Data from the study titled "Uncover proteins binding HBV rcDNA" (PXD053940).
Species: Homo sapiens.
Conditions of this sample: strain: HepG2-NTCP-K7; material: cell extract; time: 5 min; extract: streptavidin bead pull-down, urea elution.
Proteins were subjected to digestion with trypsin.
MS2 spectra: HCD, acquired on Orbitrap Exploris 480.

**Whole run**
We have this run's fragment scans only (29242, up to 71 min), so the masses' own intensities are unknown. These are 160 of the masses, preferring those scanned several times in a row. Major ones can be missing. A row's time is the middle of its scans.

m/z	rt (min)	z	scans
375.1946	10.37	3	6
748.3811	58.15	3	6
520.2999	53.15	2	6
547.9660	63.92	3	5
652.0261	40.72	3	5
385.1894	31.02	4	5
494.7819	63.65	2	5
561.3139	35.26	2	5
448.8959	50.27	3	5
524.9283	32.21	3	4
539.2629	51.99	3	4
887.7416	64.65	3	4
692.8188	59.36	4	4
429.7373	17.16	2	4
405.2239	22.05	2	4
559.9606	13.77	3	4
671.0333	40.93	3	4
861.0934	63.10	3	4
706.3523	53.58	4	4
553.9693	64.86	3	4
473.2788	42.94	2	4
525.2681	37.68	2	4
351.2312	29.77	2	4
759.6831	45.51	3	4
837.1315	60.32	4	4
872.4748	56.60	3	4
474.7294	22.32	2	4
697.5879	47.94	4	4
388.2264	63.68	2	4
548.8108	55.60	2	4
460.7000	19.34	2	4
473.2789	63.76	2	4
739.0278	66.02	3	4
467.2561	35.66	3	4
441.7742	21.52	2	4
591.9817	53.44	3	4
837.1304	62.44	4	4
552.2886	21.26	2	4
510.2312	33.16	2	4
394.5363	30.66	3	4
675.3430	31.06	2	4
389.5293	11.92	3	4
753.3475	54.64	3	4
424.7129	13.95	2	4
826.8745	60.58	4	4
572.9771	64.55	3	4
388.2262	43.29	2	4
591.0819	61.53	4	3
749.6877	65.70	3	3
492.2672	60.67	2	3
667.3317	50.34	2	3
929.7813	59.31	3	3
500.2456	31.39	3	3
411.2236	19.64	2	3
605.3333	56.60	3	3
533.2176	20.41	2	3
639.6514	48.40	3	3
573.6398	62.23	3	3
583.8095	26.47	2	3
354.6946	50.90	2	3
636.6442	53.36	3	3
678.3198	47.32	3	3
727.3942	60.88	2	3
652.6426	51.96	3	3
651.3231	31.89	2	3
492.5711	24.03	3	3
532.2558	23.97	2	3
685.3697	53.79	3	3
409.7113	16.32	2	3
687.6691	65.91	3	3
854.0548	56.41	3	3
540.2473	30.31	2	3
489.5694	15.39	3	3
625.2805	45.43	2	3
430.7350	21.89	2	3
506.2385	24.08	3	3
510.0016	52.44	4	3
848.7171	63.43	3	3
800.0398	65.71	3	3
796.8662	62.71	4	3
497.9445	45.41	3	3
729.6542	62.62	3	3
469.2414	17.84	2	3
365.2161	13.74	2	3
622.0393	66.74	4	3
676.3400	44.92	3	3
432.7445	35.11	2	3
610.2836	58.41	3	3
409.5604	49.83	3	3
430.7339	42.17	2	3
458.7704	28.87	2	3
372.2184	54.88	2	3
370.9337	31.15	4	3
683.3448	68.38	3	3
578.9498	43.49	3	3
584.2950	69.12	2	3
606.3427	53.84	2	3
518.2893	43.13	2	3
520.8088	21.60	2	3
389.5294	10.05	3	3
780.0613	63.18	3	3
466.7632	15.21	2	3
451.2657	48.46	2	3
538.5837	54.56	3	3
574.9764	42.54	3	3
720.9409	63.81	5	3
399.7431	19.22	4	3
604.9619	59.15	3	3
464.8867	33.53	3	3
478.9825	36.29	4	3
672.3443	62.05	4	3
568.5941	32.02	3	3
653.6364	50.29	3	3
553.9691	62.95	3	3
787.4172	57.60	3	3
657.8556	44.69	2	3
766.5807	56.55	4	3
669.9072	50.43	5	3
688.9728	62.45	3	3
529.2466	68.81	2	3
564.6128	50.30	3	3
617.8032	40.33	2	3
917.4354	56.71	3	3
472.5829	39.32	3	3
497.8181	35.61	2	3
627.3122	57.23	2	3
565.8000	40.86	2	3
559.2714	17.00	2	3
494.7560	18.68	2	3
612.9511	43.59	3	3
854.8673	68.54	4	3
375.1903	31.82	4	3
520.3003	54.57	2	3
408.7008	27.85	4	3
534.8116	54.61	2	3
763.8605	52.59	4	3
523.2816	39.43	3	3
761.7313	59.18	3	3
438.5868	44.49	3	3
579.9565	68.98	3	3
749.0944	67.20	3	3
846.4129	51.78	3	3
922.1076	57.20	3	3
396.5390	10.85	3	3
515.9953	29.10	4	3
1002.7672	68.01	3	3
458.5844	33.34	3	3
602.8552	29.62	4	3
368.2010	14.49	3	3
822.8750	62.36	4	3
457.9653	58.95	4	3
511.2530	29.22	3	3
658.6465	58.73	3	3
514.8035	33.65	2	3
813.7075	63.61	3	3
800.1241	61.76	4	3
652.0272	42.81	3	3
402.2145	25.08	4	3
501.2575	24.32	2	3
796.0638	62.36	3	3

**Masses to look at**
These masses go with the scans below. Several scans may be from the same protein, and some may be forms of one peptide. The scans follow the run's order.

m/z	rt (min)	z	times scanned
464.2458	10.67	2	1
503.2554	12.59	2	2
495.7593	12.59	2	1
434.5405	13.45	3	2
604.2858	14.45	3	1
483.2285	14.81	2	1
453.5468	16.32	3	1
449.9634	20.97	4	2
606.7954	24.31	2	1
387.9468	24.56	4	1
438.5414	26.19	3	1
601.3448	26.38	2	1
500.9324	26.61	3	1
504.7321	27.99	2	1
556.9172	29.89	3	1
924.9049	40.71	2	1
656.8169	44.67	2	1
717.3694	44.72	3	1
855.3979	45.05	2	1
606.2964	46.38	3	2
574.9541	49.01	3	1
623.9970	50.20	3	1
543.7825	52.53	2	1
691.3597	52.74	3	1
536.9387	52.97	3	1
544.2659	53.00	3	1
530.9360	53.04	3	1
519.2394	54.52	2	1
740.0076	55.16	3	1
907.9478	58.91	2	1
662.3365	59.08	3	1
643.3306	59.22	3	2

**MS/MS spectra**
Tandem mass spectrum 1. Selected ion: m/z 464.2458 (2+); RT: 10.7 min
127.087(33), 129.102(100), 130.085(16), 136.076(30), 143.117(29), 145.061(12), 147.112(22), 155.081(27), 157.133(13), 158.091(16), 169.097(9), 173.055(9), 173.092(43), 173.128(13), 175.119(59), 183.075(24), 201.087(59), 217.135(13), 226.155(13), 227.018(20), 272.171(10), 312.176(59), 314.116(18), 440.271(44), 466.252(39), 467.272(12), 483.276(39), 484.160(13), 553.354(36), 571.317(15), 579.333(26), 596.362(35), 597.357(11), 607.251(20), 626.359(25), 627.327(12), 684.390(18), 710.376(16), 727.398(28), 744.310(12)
First choice: EAMLK(+43.01)HR - high, 90%
Source protein: Alpha-actinin-4 (ACTN4, O43707)
Peak annotations: y1-17 at 158.091, a2 at 173.092, y1 at 175.119, b2-18 at 183.075, b2 at 201.087, y2 at 312.176, b3-18 at 314.116, y3-17 at 466.252, y3 at 483.276, y4-17 at 579.333, y4 at 596.362, y5-17 at 710.376, y5 at 727.398

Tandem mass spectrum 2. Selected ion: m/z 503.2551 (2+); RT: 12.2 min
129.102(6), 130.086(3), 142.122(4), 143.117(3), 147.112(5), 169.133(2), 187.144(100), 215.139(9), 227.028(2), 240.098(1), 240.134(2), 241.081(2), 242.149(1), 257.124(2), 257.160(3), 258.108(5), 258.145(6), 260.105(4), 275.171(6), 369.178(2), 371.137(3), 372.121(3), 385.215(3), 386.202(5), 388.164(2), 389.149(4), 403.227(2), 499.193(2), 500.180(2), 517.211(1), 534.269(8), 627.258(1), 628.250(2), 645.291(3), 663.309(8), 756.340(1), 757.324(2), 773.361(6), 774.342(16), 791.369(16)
First choice: TIQEMQQK - very high, 99%
Source protein: Alpha-actinin-4 (ACTN4, O43707)
Peak annotations: y1-18 at 129.102, y1-17 at 130.086, y1 at 147.112, a2 at 187.144, b2 at 215.139, QE-18 internal at 240.098, IQ internal at 242.149, QQ internal at 257.124, y2-18 at 257.160, QE internal at 258.108, y2-17 at 258.145, MQ internal at 260.105, y2 at 275.171, QEM-18 internal at 371.137, y3-18 at 385.215, y3-17 at 386.202, MQQ internal at 388.164, QEM internal at 389.149, y3 at 403.227, y4 at 534.269, y5 at 663.309, y6-18 at 773.361, y6-17 at 774.342, y6 at 791.369

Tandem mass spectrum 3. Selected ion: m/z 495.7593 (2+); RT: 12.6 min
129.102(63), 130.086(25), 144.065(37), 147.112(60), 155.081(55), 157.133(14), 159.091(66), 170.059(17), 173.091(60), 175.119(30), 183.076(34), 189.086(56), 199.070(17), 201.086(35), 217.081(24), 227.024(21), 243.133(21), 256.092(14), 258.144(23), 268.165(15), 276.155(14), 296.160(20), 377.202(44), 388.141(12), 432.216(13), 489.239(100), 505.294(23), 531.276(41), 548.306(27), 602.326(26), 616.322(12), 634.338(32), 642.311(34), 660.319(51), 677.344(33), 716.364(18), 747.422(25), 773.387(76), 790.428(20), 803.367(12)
First choice: EALEK(+43.01)TEK - high, 85%
Source protein: Alpha-actinin-4 (ACTN4, O43707)
Peak annotations: y1-18 at 129.102, y1-17 at 130.086, y1 at 147.112, a2 at 173.091, b2-18 at 183.076, b2 at 201.086, y2-18 at 258.144, y2 at 276.155, b3-18 at 296.160, y3 at 377.202, y4-17 at 531.276, y4 at 548.306, y5-17 at 660.319, y5 at 677.344, y6 at 790.428

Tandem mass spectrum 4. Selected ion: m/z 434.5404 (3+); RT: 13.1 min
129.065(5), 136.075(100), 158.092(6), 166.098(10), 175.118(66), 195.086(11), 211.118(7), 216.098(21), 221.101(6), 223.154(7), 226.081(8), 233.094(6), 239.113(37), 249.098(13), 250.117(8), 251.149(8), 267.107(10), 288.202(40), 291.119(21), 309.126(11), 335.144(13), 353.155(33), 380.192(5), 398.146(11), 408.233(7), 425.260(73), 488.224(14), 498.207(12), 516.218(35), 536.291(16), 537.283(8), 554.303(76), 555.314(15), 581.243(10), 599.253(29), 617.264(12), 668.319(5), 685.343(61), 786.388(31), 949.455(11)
First choice: HTNYTMEHIR - very high, 99%
Source protein: Alpha-actinin-4 (ACTN4, O43707) (or a close relative)
Peak annotations: imm. Y at 136.075, y1-17 at 158.092, y1 at 175.118, a2 at 211.118, TN internal at 216.098, b2-18 at 221.101, HI-28 internal at 223.154, TM internal at 233.094, b2 at 239.113, EH-18 internal at 249.098, HI internal at 251.149, EH internal at 267.107, y2 at 288.202, b3-18 at 335.144, b3 at 353.155, EHI internal at 380.192, MEH internal at 398.146, y3-17 at 408.233, y3 at 425.260, a4 at 488.224, b4-18 at 498.207, b4 at 516.218, y4-18 at 536.291, y4 at 554.303, b5-18 at 599.253, b5 at 617.264, y5-17 at 668.319, y5 at 685.343, y6 at 786.388, y7 at 949.455

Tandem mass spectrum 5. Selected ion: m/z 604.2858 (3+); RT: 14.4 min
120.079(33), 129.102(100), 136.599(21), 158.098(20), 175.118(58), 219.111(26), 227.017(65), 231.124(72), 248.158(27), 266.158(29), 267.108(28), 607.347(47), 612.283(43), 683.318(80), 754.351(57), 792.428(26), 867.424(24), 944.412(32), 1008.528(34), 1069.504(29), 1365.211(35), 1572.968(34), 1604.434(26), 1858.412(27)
First choice: KHEAFESDLAAH(+57.02)QDR - moderate, 65%; else KHEAFESDLAAHQD(+57.02)R - very low, 10%
The peaks do not settle the modification site.
Source protein: Alpha-actinin-4 (ACTN4, O43707) (or a close relative), if the peptide is right
Peak annotations (best match): imm. F at 120.079, y1 at 175.118, b2 at 266.158, y4 at 612.283, y5 at 683.318, y6 at 754.351, b8 at 944.412, y9 at 1069.504

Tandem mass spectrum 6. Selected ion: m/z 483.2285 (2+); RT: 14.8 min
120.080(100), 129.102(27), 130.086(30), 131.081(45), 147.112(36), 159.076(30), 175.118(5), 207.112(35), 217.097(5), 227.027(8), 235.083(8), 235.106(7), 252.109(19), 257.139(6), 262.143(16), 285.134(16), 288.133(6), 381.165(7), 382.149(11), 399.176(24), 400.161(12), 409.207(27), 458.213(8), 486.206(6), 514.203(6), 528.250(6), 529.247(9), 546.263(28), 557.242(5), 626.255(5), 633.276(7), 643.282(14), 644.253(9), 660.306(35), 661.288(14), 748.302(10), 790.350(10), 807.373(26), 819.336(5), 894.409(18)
First choice: ASFNHFDK - very high, 99%
Source protein: Alpha-actinin-4 (ACTN4, O43707)
Peak annotations: imm. F at 120.080, y1-18 at 129.102, y1-17 at 130.086, a2 at 131.081, y1 at 147.112, b2 at 159.076, SF-28 internal at 207.112, SF-18 internal at 217.097, SF internal at 235.106, NH internal at 252.109, HF-28 internal at 257.139, y2 at 262.143, HF internal at 285.134, b3-18 at 288.133, FNH internal at 399.176, HFD internal at 400.161, y3 at 409.207, SFNH internal at 486.206, NHFD internal at 514.203, y4-18 at 528.250, a5 at 529.247, y4 at 546.263, b5 at 557.242, y5-17 at 643.282, y5 at 660.306, y6-17 at 790.350, y6 at 807.373, b7 at 819.336, y7 at 894.409

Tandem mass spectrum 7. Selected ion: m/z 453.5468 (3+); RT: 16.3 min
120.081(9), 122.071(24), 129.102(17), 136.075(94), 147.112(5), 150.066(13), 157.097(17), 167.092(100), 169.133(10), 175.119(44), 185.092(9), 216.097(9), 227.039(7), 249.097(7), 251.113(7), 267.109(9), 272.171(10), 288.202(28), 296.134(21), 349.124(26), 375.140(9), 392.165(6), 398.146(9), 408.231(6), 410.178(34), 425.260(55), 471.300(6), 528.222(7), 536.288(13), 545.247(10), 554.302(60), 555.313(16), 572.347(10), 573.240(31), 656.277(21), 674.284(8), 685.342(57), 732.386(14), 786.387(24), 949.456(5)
Relative to scan 4, this peptide measures about 57.02 Da heavier. Recurring here: that scan's y1, y2, y3, y4, y5, y6 and y7. Moved by the same mass: that scan's b2 to 296.134, b3 to 410.178, b4 to 573.240, b5 to 674.284.
First choice: (+57.02)-HTNYTMEHIR - low, 60%; else H(+57.02)TNYTMEHIR - very low, 15%
The peaks do not settle the modification site.
Source protein: Alpha-actinin-4 (ACTN4, O43707) (or a close relative), if the peptide is right
Peak annotations (best match): imm. Y at 136.075, a1 at 167.092, y1 at 175.119, TN internal at 216.097, EH-18 internal at 249.097, EH internal at 267.109, y2 at 288.202, b2 at 296.134, b3-18 at 392.165, MEH internal at 398.146, y3-17 at 408.231, b3 at 410.178, y3 at 425.260, y4-18 at 536.288, a4 at 545.247, y4 at 554.302, b4 at 573.240, b5-18 at 656.277, b5 at 674.284, y5 at 685.342, y6 at 786.387, y7 at 949.456

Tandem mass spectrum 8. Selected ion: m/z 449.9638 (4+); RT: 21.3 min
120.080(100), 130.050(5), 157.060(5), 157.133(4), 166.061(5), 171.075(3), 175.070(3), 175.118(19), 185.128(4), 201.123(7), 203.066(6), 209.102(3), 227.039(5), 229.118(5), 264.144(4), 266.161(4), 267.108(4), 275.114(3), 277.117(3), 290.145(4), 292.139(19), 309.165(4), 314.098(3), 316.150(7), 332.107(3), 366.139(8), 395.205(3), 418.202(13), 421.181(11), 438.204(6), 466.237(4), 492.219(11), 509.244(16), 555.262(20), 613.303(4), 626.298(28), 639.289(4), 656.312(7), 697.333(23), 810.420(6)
First choice: (+43.01)-KHEAFESDLAAHQDR - moderate, 75%; else K(+43.01)HEAFESDLAAHQDR - very low, 10%
The peaks do not settle the modification site.
Source protein: Alpha-actinin-4 (ACTN4, O43707) (or a close relative)
Peak annotations (best match): imm. F at 120.080, LA-28 internal at 157.133, SD-28 internal at 175.070, y1 at 175.118, LA internal at 185.128, DL-28 internal at 201.123, SD internal at 203.066, AH internal at 209.102, DL internal at 229.118, HE internal at 267.108, FE internal at 277.117, y2 at 290.145, b2-17 at 292.139, b2 at 309.165, ESD-18 internal at 314.098, SDL internal at 316.150, ESD internal at 332.107, y3 at 418.202, b3-17 at 421.181, b3 at 438.204, b4-17 at 492.219, b4 at 509.244, y4 at 555.262, y5 at 626.298, b5-17 at 639.289, b5 at 656.312, y6 at 697.333, y7 at 810.420

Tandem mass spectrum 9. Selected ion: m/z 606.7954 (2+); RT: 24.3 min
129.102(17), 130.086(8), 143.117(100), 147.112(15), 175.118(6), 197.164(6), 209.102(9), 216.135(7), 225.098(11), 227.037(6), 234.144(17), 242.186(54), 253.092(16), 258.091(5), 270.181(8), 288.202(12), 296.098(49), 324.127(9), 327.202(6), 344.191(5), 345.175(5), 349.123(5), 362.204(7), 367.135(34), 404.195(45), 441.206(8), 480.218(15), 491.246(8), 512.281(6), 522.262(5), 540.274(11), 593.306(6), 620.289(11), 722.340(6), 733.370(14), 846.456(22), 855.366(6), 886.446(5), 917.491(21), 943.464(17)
First choice: (+43.01)-DHALLEEQSK - high, 85%
Source protein: Alpha-actinin-4 (ACTN4, O43707)
Peak annotations: y1-18 at 129.102, y1-17 at 130.086, y1 at 147.112, HA internal at 209.102, y2-18 at 216.135, y2 at 234.144, b2 at 296.098, y3-18 at 344.191, y3-17 at 345.175, b3-18 at 349.123, y3 at 362.204, b3 at 367.135, b4 at 480.218, y4 at 491.246, b5 at 593.306, y5 at 620.289, b6 at 722.340, y6 at 733.370, y7 at 846.456, y8 at 917.491

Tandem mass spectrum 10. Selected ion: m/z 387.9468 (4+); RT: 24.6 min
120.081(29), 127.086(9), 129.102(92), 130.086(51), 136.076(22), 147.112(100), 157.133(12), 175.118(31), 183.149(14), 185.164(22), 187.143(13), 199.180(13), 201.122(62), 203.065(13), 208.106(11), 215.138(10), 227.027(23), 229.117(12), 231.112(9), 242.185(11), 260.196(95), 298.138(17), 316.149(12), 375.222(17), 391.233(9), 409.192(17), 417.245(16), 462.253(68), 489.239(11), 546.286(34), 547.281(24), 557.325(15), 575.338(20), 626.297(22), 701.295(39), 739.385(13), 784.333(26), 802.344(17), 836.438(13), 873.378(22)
First choice: HRDYETATLSDIK - very high, 99%
Source protein: Alpha-actinin-4 (ACTN4, O43707)
Peak annotations: y1-18 at 129.102, y1-17 at 130.086, imm. Y at 136.076, y1 at 147.112, TL-28 internal at 187.143, LS internal at 201.122, SD internal at 203.065, TL internal at 215.138, DI internal at 229.117, y2-18 at 242.185, y2 at 260.196, LSD-18 internal at 298.138, LSD internal at 316.149, y3 at 375.222, b3 at 409.192, y4 at 462.253, y5-18 at 557.325, y5 at 575.338, b5 at 701.295, b6-18 at 784.333, b6 at 802.344, b7 at 873.378
Likely interfering peptide: VLIPIHEANR/3 at m/z 387.90, with y1 at 175.118, y4 at 489.239, y5 at 626.297, y6 at 739.385, y7 at 836.438

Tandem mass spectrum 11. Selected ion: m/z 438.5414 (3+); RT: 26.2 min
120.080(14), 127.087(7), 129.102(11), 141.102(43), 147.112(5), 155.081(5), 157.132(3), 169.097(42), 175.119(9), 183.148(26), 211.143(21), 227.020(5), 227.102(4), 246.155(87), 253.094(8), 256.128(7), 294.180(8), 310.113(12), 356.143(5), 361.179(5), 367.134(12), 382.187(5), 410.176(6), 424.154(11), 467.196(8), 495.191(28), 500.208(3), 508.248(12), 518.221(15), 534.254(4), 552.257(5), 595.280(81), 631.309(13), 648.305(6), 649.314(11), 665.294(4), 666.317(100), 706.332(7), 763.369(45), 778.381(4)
First choice: (+57.02)-DHGGALGPEEFK - low, 60%; else DH(+57.02)GGALGPEEFK - very low, 10%
The peaks do not settle the modification site.
Source protein: Alpha-actinin-4 (ACTN4, O43707), if the peptide is right
Peak annotations (best match): imm. F at 120.080, y1-18 at 129.102, y1 at 147.112, y2 at 294.180, b2 at 310.113, b3 at 367.134, b4 at 424.154, a5 at 467.196, b5 at 495.191, y4-18 at 534.254, y4 at 552.257, y5-18 at 631.309, y5 at 649.314, b7 at 665.294, y6 at 706.332

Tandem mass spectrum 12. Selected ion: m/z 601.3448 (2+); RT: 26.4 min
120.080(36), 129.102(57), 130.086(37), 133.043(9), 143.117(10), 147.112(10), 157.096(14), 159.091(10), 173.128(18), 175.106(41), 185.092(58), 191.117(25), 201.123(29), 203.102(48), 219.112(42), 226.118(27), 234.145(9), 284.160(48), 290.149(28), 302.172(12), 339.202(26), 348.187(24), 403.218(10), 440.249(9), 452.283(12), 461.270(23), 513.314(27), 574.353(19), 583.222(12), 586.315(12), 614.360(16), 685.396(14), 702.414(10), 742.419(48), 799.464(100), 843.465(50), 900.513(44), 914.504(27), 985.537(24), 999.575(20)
First choice: TTVTPQIINSK - very high, 99%
Source protein: Alpha-actinin-4 (ACTN4, O43707)
Peak annotations: y1-18 at 129.102, y1-17 at 130.086, y1 at 147.112, TV-28 internal at 173.128, a2 at 175.106, b2-18 at 185.092, TV internal at 201.123, b2 at 203.102, PQ internal at 226.118, y2 at 234.145, b3-18 at 284.160, b3 at 302.172, PQI internal at 339.202, y3 at 348.187, b4 at 403.218, TPQI internal at 440.249, PQII internal at 452.283, y4 at 461.270, y5 at 574.353, y6 at 702.414, y7 at 799.464, y8 at 900.513, y9 at 999.575

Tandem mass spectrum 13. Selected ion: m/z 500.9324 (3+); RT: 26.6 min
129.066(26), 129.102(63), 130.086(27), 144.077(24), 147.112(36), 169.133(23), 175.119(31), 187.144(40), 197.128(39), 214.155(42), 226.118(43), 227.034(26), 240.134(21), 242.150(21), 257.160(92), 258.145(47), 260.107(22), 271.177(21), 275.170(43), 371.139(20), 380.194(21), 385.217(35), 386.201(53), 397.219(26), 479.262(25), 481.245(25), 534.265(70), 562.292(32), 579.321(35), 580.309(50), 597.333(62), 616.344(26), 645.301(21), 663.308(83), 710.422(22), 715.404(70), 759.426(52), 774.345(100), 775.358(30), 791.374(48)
Compared with scan 2, this peptide measures about 495.28 Da heavier. The peaks in common include that scan's y1, y2, y4, y5 and y6. Shifted by that mass: scan 2's b2 to 710.422 (b6 here).
First choice: (+43.01)-VPQKTIQEMQQK - moderate, 80%
Source protein: Alpha-actinin-4 (ACTN4, O43707), if the peptide is right
Peak annotations: y1-18 at 129.102, y1-17 at 130.086, y1 at 147.112, IQ-28 internal at 214.155, PQ internal at 226.118, b2 at 240.134, IQ internal at 242.150, y2-18 at 257.160, y2-17 at 258.145, MQ internal at 260.107, y2 at 275.170, y3-18 at 385.217, y3-17 at 386.201, b4-17 at 479.262, y4 at 534.265, b5-18 at 579.321, b5-17 at 580.309, b5 at 597.333, y5-18 at 645.301, y5 at 663.308, b6 at 710.422, y6-17 at 774.345, y6 at 791.374

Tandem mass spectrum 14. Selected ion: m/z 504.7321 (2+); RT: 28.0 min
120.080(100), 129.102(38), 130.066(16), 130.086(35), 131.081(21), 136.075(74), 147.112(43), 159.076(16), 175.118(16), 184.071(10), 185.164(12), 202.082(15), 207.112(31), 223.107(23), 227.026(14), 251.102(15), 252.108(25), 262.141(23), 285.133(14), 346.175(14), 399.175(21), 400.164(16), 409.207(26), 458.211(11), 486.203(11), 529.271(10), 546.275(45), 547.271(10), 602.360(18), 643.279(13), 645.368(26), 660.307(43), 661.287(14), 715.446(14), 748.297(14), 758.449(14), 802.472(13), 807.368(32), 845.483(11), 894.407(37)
Relative to scan 6, the neutral mass is about 43.01 Da heavier. The peaks in common include that scan's y1, y2, y3, y5, y6 and y7. Moved by the same mass: scan 6's b2 to 202.082.
First choice: (+43.01)-ASFNHFDK - high, 90%
Source protein: Alpha-actinin-4 (ACTN4, O43707)
Peak annotations: imm. F at 120.080, y1-18 at 129.102, y1-17 at 130.086, y1 at 147.112, b2-18 at 184.071, b2 at 202.082, NH internal at 252.108, y2 at 262.141, HF internal at 285.133, FNH internal at 399.175, y3 at 409.207, y5-17 at 643.279, y5 at 660.307, y6 at 807.368, y7 at 894.407

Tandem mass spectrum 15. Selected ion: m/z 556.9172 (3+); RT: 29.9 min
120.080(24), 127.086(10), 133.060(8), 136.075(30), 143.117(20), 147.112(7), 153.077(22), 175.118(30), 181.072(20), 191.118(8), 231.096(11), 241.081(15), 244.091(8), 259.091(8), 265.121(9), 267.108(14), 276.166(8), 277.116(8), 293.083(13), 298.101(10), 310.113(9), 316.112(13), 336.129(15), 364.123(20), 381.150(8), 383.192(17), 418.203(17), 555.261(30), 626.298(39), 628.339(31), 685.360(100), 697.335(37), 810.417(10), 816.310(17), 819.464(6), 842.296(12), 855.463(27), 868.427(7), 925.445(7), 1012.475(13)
First choice: (+43.01)-HEAFESDLAAHQDR - high, 90%
Source protein: Alpha-actinin-4 (ACTN4, O43707) (or a close relative)
Peak annotations: imm. F at 120.080, a1 at 153.077, y1 at 175.118, b1 at 181.072, b2 at 310.113, b3 at 381.150, y3 at 418.203, y4 at 555.261, y5 at 626.298, y6 at 697.335, y7 at 810.417, y8 at 925.445, y9 at 1012.475

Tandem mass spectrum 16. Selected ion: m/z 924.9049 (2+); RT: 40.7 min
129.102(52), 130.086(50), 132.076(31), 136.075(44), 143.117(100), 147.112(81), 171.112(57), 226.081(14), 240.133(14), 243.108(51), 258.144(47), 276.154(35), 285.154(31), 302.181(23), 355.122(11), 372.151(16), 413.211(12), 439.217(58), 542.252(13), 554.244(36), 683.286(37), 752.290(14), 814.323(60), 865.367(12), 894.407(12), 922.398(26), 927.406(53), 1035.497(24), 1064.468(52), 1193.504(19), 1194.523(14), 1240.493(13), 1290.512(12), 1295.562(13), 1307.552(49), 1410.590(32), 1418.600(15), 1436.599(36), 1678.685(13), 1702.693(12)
First choice: AVNQENEHLMEDYEK - very high, 99%
Source protein: Alpha-actinin-4 (ACTN4, O43707)
Peak annotations: y1-18 at 129.102, y1-17 at 130.086, imm. Y at 136.075, a2 at 143.117, y1 at 147.112, b2 at 171.112, NQ internal at 243.108, y2-18 at 258.144, y2 at 276.154, b3 at 285.154, NQE internal at 372.151, b4 at 413.211, y3 at 439.217, b5 at 542.252, y4 at 554.244, y5 at 683.286, y6 at 814.323, a8 at 894.407, b8 at 922.398, y7 at 927.406, y8 at 1064.468, y9 at 1193.504, b11 at 1295.562, y10 at 1307.552, b12 at 1410.590, y11 at 1436.599, y13 at 1678.685, b14 at 1702.693

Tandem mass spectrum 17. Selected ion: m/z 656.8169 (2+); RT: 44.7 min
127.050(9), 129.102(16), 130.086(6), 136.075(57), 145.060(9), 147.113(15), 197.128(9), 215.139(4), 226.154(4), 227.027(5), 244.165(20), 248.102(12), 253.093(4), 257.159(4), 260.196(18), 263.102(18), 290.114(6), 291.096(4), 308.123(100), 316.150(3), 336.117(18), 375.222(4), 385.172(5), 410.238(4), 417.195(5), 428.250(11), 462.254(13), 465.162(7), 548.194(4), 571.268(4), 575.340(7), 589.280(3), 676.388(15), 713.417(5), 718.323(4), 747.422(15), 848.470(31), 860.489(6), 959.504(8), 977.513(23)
Against scan 10, the neutral mass is about 236.14 Da lighter. Recurring here: scan 10's y1, y2, y3, y4 and y5. Shifted by that mass: that scan's b5 to 465.162 (b3 here).
First choice: (+57.02)-DYETATLSDIK - moderate, 65%; else D(+57.02)YETATLSDIK - very low, 5%
The peaks do not settle the modification site.
Source protein: Alpha-actinin-4 (ACTN4, O43707), if the peptide is right
Peak annotations (best match): y1-18 at 129.102, y1-17 at 130.086, imm. Y at 136.075, a1 at 145.060, y1 at 147.113, TL-18 internal at 197.128, TL internal at 215.139, y2 at 260.196, a2 at 308.123, LSD internal at 316.150, b2 at 336.117, y3 at 375.222, TLSD internal at 417.195, y4 at 462.254, b3 at 465.162, b4-18 at 548.194, y5 at 575.340, y6 at 676.388, y7 at 747.422, y8 at 848.470, y9-18 at 959.504, y9 at 977.513

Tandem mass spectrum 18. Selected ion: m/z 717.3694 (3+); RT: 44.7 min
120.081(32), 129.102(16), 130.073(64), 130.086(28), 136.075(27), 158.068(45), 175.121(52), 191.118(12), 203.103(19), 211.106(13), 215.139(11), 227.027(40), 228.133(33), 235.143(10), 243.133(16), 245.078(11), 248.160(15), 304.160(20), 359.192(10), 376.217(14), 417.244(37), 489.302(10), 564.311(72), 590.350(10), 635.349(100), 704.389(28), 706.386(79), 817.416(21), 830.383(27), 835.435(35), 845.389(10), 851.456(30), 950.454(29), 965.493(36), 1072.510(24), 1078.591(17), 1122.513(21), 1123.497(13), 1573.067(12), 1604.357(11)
First choice: VQEK(+57.02)C(+57.02)QLEINFNTLQTK - low, 50%; else VQE(+57.02)KC(+57.02)QLEINFNTLQTK - very low, 10%
The peaks do not settle the modification site.
Source protein: Alpha-actinin-4 (ACTN4, O43707) (or a close relative), if the peptide is right
Peak annotations (best match): imm. F at 120.081, y1-18 at 129.102, y1-17 at 130.086, b2-17 at 211.106, b2 at 228.133, y2 at 248.160, y3-17 at 359.192, y3 at 376.217, y4 at 489.302, y5 at 590.350, y6 at 704.389, b6 at 830.383, y7 at 851.456, y8 at 965.493, b8 at 1072.510, y9 at 1078.591

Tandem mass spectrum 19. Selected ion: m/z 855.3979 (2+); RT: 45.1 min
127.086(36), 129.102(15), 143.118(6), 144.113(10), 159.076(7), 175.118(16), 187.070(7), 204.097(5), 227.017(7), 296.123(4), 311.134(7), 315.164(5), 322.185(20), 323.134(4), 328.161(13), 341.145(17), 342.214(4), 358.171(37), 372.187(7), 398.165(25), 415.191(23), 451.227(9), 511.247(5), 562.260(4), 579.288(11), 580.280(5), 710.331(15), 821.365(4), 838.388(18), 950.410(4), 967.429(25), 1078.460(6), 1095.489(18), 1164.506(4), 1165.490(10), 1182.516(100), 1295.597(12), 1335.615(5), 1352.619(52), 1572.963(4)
First choice: DAK(+43.01)GISQEQMQEFR - high, 90%
Source protein: Alpha-actinin-4 (ACTN4, O43707)
Peak annotations: a2 at 159.076, y1 at 175.118, b2 at 187.070, y2 at 322.185, b3-17 at 341.145, K(+43.01)GI internal at 342.214, b3 at 358.171, b7^2 at 372.187, b4-17 at 398.165, b4 at 415.191, y3 at 451.227, b5-17 at 511.247, y4-17 at 562.260, y4 at 579.288, y5 at 710.331, y6-17 at 821.365, y6 at 838.388, y7-17 at 950.410, y7 at 967.429, y8-17 at 1078.460, y8 at 1095.489, y9-18 at 1164.506, y9-17 at 1165.490, y9 at 1182.516, y10 at 1295.597, y11-17 at 1335.615, y11 at 1352.619

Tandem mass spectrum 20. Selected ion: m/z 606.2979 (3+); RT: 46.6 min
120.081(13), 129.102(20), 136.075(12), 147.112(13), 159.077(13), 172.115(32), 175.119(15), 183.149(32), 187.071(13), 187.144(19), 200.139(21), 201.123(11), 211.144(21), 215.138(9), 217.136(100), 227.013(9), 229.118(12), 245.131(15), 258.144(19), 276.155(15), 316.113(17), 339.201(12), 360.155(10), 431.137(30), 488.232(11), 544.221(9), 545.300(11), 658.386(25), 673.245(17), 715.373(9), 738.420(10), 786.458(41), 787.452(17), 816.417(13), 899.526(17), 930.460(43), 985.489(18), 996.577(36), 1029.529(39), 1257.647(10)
First choice: MLDAEDIVNTARPDEK - very high, 99%
Source protein: Alpha-actinin-4 (ACTN4, O43707)
Peak annotations: y1-18 at 129.102, y1 at 147.112, a2 at 217.136, b2 at 245.131, y2-18 at 258.144, y2 at 276.155, DAE internal at 316.113, b3 at 360.155, DAED internal at 431.137, y4 at 488.232, y6 at 715.373, y7 at 816.417, y8 at 930.460, y9 at 1029.529, y11 at 1257.647

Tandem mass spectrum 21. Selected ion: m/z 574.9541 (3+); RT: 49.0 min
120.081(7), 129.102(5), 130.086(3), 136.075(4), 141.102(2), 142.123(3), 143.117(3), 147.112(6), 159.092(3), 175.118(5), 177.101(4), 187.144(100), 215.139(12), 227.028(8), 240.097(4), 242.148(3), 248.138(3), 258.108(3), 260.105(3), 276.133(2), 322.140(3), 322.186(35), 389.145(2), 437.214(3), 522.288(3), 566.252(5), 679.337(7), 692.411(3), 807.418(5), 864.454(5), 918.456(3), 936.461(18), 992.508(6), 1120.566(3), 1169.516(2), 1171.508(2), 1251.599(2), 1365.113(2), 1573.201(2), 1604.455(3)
Against scan 2, this peptide measures about 717.34 Da heavier. Shared peaks include scan 2's b2. Shifted by that mass: that scan's y1 to 864.454 (y6 here), y2 to 992.508 (y7 here), y3 to 1120.566 (y8 here), y4 to 1251.599 (y9 here).
First choice: TIQEMQQK(+57.02)LEDFR - high, 90%
Source protein: Alpha-actinin-4 (ACTN4, O43707)
Peak annotations: imm. F at 120.081, y1 at 175.118, a2 at 187.144, b2 at 215.139, QE-18 internal at 240.097, IQ internal at 242.148, QE internal at 258.108, MQ internal at 260.105, y2 at 322.186, QEM internal at 389.145, y3 at 437.214, y4 at 566.252, y5 at 679.337, y6 at 864.454, y7 at 992.508, y8 at 1120.566, y9 at 1251.599

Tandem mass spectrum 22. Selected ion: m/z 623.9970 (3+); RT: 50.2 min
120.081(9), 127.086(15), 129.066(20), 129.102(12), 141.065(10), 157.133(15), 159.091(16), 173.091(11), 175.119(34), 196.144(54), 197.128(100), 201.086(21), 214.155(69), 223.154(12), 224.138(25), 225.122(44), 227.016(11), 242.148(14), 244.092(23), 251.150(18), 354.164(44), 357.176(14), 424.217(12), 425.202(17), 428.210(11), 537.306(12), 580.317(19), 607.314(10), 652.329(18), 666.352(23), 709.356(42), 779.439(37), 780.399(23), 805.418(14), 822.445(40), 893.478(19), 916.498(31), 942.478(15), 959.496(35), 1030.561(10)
First choice: QLEAIDQLHLEYAK(+43.01)R - low, 40%
Source protein: Alpha-actinin-4 (ACTN4, O43707), if the peptide is right
Peak annotations: EA-28 internal at 173.091, y1 at 175.119, EA internal at 201.086, a2 at 214.155, LH-28 internal at 223.154, b2-18 at 224.138, b2-17 at 225.122, b2 at 242.148, DQ internal at 244.092, LH internal at 251.150, b3-17 at 354.164, IDQ internal at 357.176, b4-18 at 424.217, b4-17 at 425.202, AIDQ internal at 428.210, b5-18 at 537.306, y4 at 580.317, b6-18 at 652.329, y5 at 709.356, b7-18 at 780.399, y6-17 at 805.418, y6 at 822.445, b8-18 at 893.478, y7-17 at 942.478, y7 at 959.496

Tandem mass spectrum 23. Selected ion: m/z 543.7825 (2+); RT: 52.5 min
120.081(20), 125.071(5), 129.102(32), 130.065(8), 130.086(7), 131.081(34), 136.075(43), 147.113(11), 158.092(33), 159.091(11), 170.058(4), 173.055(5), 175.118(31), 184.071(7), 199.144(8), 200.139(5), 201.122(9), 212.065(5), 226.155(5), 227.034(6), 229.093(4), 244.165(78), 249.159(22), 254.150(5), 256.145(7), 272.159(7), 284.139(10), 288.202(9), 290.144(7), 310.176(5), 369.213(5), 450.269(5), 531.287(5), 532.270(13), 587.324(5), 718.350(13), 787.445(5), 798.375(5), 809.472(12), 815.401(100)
First choice: (+57.02)-TIPWLEDR - moderate, 70%
Source protein: Alpha-actinin-4 (ACTN4, O43707), if the peptide is right
Peak annotations: a1 at 131.081, y1-17 at 158.092, imm. W at 159.091, y1 at 175.118, a2 at 244.165, b2-18 at 254.150, PW-28 internal at 256.145, b2 at 272.159, PW internal at 284.139, y2 at 290.144, b3 at 369.213, y4 at 532.270, y5 at 718.350, y6-17 at 798.375, y6 at 815.401

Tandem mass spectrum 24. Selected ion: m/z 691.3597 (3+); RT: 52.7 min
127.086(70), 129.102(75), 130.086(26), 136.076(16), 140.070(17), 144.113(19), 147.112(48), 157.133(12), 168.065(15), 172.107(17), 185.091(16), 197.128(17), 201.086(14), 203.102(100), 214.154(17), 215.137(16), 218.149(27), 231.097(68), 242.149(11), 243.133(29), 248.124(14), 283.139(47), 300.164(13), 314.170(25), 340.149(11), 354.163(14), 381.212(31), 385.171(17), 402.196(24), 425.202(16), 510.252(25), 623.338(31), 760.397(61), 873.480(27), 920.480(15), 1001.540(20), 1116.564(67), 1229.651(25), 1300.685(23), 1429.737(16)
First choice: TEK(+43.01)QLEAIDQLHLEYAK - high, 90%
Source protein: Alpha-actinin-4 (ACTN4, O43707)
Peak annotations: y1-18 at 129.102, y1-17 at 130.086, imm. Y at 136.076, y1 at 147.112, EA internal at 201.086, a2 at 203.102, QL-28 internal at 214.154, LE-28 internal at 215.137, y2 at 218.149, b2 at 231.097, QL internal at 242.149, LE internal at 243.133, K(+43.01)Q internal at 300.164, LEA internal at 314.170, y3 at 381.212, b3-17 at 385.171, b3 at 402.196, y4 at 510.252, y5 at 623.338, y6 at 760.397, y7 at 873.480, y8 at 1001.540, y9 at 1116.564, y10 at 1229.651, y11 at 1300.685, y12 at 1429.737

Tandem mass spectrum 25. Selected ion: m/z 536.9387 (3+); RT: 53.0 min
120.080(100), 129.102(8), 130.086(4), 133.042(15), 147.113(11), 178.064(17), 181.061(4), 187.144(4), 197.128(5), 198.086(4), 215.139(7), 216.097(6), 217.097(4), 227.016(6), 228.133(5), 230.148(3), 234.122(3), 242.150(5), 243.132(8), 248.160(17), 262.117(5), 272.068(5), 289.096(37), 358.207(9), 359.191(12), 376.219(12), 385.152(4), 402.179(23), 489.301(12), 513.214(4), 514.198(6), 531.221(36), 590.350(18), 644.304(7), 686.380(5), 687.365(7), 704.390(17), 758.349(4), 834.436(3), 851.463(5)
First choice: C(+57.02)QLEINFNTLQTK - very high, 99%
Source protein: Alpha-actinin-4 (ACTN4, O43707) (or a close relative)
Peak annotations: imm. F at 120.080, y1-18 at 129.102, y1-17 at 130.086, a1 at 133.042, y1 at 147.113, TL-28 internal at 187.144, TL-18 internal at 197.128, NT-18 internal at 198.086, TL internal at 215.139, NT internal at 216.097, IN internal at 228.133, y2-18 at 230.148, NF-28 internal at 234.122, QL internal at 242.150, LE internal at 243.132, y2 at 248.160, NF internal at 262.117, b2-17 at 272.068, b2 at 289.096, y3-18 at 358.207, y3-17 at 359.191, y3 at 376.219, b3-17 at 385.152, b3 at 402.179, y4 at 489.301, b4-18 at 513.214, b4-17 at 514.198, b4 at 531.221, y5 at 590.350, b5 at 644.304, y6-18 at 686.380, y6-17 at 687.365, y6 at 704.390, b6 at 758.349, y7-17 at 834.436, y7 at 851.463

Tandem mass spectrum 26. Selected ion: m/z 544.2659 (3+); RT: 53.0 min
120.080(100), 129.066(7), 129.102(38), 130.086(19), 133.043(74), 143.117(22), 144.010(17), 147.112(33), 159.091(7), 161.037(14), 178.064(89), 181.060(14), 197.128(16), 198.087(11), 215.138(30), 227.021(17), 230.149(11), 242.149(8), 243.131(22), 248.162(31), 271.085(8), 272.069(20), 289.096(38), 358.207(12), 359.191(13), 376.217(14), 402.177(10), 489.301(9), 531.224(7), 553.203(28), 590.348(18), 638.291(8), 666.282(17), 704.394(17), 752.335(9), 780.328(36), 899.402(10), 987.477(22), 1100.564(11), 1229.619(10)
Against scan 25, the neutral mass is about 21.98 Da heavier. Shared peaks include scan 25's b2, b3, y1, y2, y3, y4, y5 and y6. Moved by the same mass: that scan's b4 to 553.203, b5 to 666.282, b6 to 780.328.
First choice: C(+57.02)QLEINFNTLQTK plus a sodium ion in place of a proton (+21.982 Da), site not determined - high, 90%
Source protein: Alpha-actinin-4 (ACTN4, O43707) (or a close relative)
Peak annotations: imm. F at 120.080, y1-18 at 129.102, y1-17 at 130.086, a1 at 133.043, y1 at 147.112, TL-18 internal at 197.128, TL internal at 215.138, y2-18 at 230.149, QL internal at 242.149, y2 at 248.162, b2-18 at 271.085, b2-17 at 272.069, b2 at 289.096, y3-18 at 358.207, y3-17 at 359.191, y3 at 376.217, b3 at 402.177, y4 at 489.301, b4 at 553.203, y5 at 590.348, a5 at 638.291, b5 at 666.282, y6 at 704.394, a6 at 752.335, b6 at 780.328, y10 at 1229.619

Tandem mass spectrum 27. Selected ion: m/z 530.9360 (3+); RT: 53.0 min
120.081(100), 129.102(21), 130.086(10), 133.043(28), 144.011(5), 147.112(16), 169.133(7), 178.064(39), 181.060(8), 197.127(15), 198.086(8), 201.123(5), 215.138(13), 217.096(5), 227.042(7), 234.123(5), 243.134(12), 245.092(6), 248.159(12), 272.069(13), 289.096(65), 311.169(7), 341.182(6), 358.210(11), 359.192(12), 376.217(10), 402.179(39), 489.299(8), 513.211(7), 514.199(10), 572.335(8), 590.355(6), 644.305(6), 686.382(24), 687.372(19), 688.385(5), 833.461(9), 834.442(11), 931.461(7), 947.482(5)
Relative to scan 25, the neutral mass is about 18.01 Da lighter. Shared peaks include that scan's b2, b3, b5, y1, y2, y3 and y4. Shifted by that mass: that scan's y5 to 572.335, y6 to 686.382, y7 to 833.461.
First choice: C(+57.02)QLEINFNT(-18.01)LQTK - high, 85%
Source protein: Alpha-actinin-4 (ACTN4, O43707) (or a close relative)
Peak annotations: imm. F at 120.081, y1-18 at 129.102, y1-17 at 130.086, a1 at 133.043, y1 at 147.112, T(-18.01)L-28 internal at 169.133, T(-18.01)L internal at 197.127, NT(-18.01) internal at 198.086, LE-28 internal at 215.138, LE internal at 243.134, y2 at 248.159, b2-17 at 272.069, b2 at 289.096, NT(-18.01)L internal at 311.169, y3-18 at 358.210, y3-17 at 359.192, y3 at 376.217, b3 at 402.179, y4 at 489.299, b4-18 at 513.211, b4-17 at 514.199, y5 at 572.335, b5 at 644.305, y6 at 686.382, y7 at 833.461, y8 at 947.482

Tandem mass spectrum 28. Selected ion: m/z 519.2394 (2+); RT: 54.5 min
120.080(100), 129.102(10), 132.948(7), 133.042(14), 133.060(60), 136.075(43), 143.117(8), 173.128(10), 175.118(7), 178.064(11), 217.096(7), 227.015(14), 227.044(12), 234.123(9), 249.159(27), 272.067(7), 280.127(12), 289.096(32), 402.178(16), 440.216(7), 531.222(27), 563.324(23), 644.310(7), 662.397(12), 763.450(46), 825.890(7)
Compared with scan 25, this peptide measures about 571.33 Da lighter. Recurring here: that scan's b2, b3, b4 and b5. Moved by the same mass: scan 25's y6 to 133.060 (y1 here), y7 to 280.127 (y2 here).
First choice: C(+57.02)QLEINFN - very high, 99%
Source protein: Alpha-actinin-4 (ACTN4, O43707) (or a close relative)
Peak annotations: imm. F at 120.080, a1 at 133.042, y1 at 133.060, b2-17 at 272.067, y2 at 280.127, b2 at 289.096, b3 at 402.178, b4 at 531.222, b5 at 644.310

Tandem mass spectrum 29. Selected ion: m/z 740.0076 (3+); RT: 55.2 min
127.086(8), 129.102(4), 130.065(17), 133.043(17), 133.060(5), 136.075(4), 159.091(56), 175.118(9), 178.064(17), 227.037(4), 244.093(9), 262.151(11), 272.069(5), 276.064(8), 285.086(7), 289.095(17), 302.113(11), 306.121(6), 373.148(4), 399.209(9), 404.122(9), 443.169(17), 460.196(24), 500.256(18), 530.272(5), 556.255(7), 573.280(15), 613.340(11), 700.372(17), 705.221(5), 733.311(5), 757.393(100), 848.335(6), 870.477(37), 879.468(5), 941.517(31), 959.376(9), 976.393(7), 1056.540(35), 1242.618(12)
First choice: C(+57.02)QK(+43.01)IC(+57.02)DQWDALGSLTHSR - moderate, 70%; else (+43.01)-C(+57.02)QKIC(+57.02)DQWDALGSLTHSR - very low, 20%
The peaks do not settle the modification site.
Source protein: Alpha-actinin-4 (ACTN4, O43707)
Peak annotations (best match): a1 at 133.043, imm. W at 159.091, y1 at 175.118, DQ internal at 244.093, y2 at 262.151, b2-17 at 272.069, C(+57.02)D internal at 276.064, b2 at 289.095, WD internal at 302.113, WDA internal at 373.148, y3 at 399.209, C(+57.02)DQ internal at 404.122, b3-17 at 443.169, b3 at 460.196, y4 at 500.256, b4-17 at 556.255, b4 at 573.280, y5 at 613.340, y6 at 700.372, b5 at 733.311, y7 at 757.393, b6 at 848.335, y8 at 870.477, y9 at 941.517, b7-17 at 959.376, b7 at 976.393, y10 at 1056.540, y11 at 1242.618

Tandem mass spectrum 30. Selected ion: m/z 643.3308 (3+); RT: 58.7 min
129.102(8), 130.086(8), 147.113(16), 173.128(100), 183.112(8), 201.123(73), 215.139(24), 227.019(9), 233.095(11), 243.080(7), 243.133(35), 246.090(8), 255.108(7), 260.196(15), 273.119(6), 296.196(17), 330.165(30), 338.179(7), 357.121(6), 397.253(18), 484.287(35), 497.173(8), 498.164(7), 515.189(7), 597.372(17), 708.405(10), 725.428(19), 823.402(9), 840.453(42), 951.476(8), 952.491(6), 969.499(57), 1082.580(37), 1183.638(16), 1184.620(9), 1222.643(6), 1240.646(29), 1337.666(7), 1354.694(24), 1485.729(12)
First choice: ISIEMNGTLEDQLSHLK - very high, 99%
Source protein: Alpha-actinin-4 (ACTN4, O43707)
Peak annotations: y1-18 at 129.102, y1-17 at 130.086, y1 at 147.113, a2 at 173.128, b2-18 at 183.112, b2 at 201.123, TL internal at 215.139, IE internal at 243.133, MN internal at 246.090, NGT-18 internal at 255.108, y2 at 260.196, NGT internal at 273.119, b3-18 at 296.196, SIE internal at 330.165, LSH internal at 338.179, y3 at 397.253, y4 at 484.287, y5 at 597.372, y6-17 at 708.405, y6 at 725.428, y7 at 840.453, y8-18 at 951.476, y8 at 969.499, y9 at 1082.580, y10 at 1183.638, y11-18 at 1222.643, y11 at 1240.646, y12-17 at 1337.666, y12 at 1354.694, y13 at 1485.729

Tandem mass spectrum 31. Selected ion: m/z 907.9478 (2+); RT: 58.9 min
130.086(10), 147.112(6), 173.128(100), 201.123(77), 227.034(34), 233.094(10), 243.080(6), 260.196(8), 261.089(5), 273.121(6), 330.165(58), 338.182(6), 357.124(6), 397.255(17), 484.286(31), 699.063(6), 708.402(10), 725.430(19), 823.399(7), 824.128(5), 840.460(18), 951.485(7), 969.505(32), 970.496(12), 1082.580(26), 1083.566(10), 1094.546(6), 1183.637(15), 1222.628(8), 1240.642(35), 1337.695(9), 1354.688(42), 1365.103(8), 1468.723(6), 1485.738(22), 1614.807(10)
Relative to scan 30, the neutral mass is about 113.09 Da lighter. Recurring here: that scan's y6, y7, y8, y9, y10, y11, y12 and y13.
First choice: SIEMNGTLEDQLSHLK - very high, 99%
Source protein: Alpha-actinin-4 (ACTN4, O43707)
Peak annotations: y1-17 at 130.086, y1 at 147.112, a2 at 173.128, b2 at 201.123, EM-28 internal at 233.094, EM-18 internal at 243.080, y2 at 260.196, EM internal at 261.089, NGT internal at 273.121, b3 at 330.165, LSH internal at 338.182, y3 at 397.255, y4 at 484.286, y6-17 at 708.402, y6 at 725.430, y7 at 840.460, y8-18 at 951.485, y8 at 969.505, y9 at 1082.580, y10 at 1183.637, y11-18 at 1222.628, y11 at 1240.642, y12 at 1354.688, y13-17 at 1468.723, y13 at 1485.738

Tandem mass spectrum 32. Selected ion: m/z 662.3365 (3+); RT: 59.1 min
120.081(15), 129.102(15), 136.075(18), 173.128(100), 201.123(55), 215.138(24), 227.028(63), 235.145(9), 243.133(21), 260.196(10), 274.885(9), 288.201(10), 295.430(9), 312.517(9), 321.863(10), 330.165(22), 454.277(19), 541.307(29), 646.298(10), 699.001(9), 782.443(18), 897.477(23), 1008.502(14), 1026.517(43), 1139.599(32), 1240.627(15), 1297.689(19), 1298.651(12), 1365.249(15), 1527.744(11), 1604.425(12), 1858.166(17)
Compared with scan 30, the neutral mass is about 57.02 Da heavier. Shared peaks include scan 30's b2 and y2. Shifted by that mass: scan 30's y3 to 454.277, y4 to 541.307, y6 to 782.443, y7 to 897.477, y8 to 1026.517.
First choice: ISIEMNGTLEDQLSH(+57.02)LK - high, 90%
Source protein: Alpha-actinin-4 (ACTN4, O43707)
Peak annotations: y1-18 at 129.102, a2 at 173.128, b2 at 201.123, TL internal at 215.138, IE internal at 243.133, y2 at 260.196, SIE internal at 330.165, y3 at 454.277, y4 at 541.307, y6 at 782.443, y7 at 897.477, y8-18 at 1008.502, y8 at 1026.517, y9 at 1139.599

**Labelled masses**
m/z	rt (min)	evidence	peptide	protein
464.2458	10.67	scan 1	EAMLK(+43.01)HR	ACTN4
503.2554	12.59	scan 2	TIQEMQQK	ACTN4
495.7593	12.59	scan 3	EALEK(+43.01)TEK	ACTN4
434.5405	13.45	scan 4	HTNYTMEHIR	ACTN4 (or a close relative)
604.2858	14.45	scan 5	KHEAFESDLAAH(+57.02)QDR (uncertain)	ACTN4 (or a close relative), if the peptide is right
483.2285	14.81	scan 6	ASFNHFDK	ACTN4
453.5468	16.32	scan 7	(+57.02)-HTNYTMEHIR (uncertain)	ACTN4 (or a close relative), if the peptide is right
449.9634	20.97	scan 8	(+43.01)-KHEAFESDLAAHQDR (site uncertain)	ACTN4 (or a close relative)
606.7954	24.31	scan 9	(+43.01)-DHALLEEQSK	ACTN4
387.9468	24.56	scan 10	HRDYETATLSDIK	ACTN4
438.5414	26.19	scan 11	(+57.02)-DHGGALGPEEFK (uncertain)	ACTN4, if the peptide is right
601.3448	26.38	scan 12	TTVTPQIINSK	ACTN4
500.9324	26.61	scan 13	(+43.01)-VPQKTIQEMQQK (uncertain)	ACTN4, if the peptide is right
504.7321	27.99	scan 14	(+43.01)-ASFNHFDK	ACTN4
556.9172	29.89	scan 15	(+43.01)-HEAFESDLAAHQDR	ACTN4 (or a close relative)
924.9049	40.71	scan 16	AVNQENEHLMEDYEK	ACTN4
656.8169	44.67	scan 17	(+57.02)-DYETATLSDIK (uncertain)	ACTN4, if the peptide is right
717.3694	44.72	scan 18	VQEK(+57.02)C(+57.02)QLEINFNTLQTK (uncertain)	ACTN4 (or a close relative), if the peptide is right
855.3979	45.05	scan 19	DAK(+43.01)GISQEQMQEFR	ACTN4
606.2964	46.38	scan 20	MLDAEDIVNTARPDEK	ACTN4
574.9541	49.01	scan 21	TIQEMQQK(+57.02)LEDFR	ACTN4
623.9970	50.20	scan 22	QLEAIDQLHLEYAK(+43.01)R (only a guess)	ACTN4, if the peptide is right
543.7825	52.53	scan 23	(+57.02)-TIPWLEDR (uncertain)	ACTN4, if the peptide is right
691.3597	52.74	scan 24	TEK(+43.01)QLEAIDQLHLEYAK	ACTN4
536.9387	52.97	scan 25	C(+57.02)QLEINFNTLQTK	ACTN4 (or a close relative)
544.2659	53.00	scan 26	C(+57.02)QLEINFNTLQTK with a sodium ion in place of a proton (+21.982 Da); the site is not settled	ACTN4 (or a close relative)
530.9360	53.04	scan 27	C(+57.02)QLEINFNT(-18.01)LQTK	ACTN4 (or a close relative)
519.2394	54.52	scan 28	C(+57.02)QLEINFN	ACTN4 (or a close relative)
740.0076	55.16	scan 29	C(+57.02)QK(+43.01)IC(+57.02)DQWDALGSLTHSR (site uncertain)	ACTN4
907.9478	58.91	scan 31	SIEMNGTLEDQLSHLK	ACTN4
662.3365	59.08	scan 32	ISIEMNGTLEDQLSH(+57.02)LK	ACTN4
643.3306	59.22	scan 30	ISIEMNGTLEDQLSHLK	ACTN4

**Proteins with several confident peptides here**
- Scans 1, 2, 3, 4, 6, 8, 9, 10, 12, 14, 15, 16, 19, 20, 21, 24, 25, 26, 27, 28, 29, 30, 31 and 32: 20 peptides of Alpha-actinin-4 (ACTN4, O43707). These scans cover residues 240-255, 286-300, 324-336, 351-363, 433-450, 455-469, 495-512, 514-535, 612-622, 634-643, 675-691, 724-733 and 758-779 of its 911 residues. 5 of the peptides could also come from a close relative. Scans 5, 7, 11, 13, 17, 18, 22 and 23 may belong here too.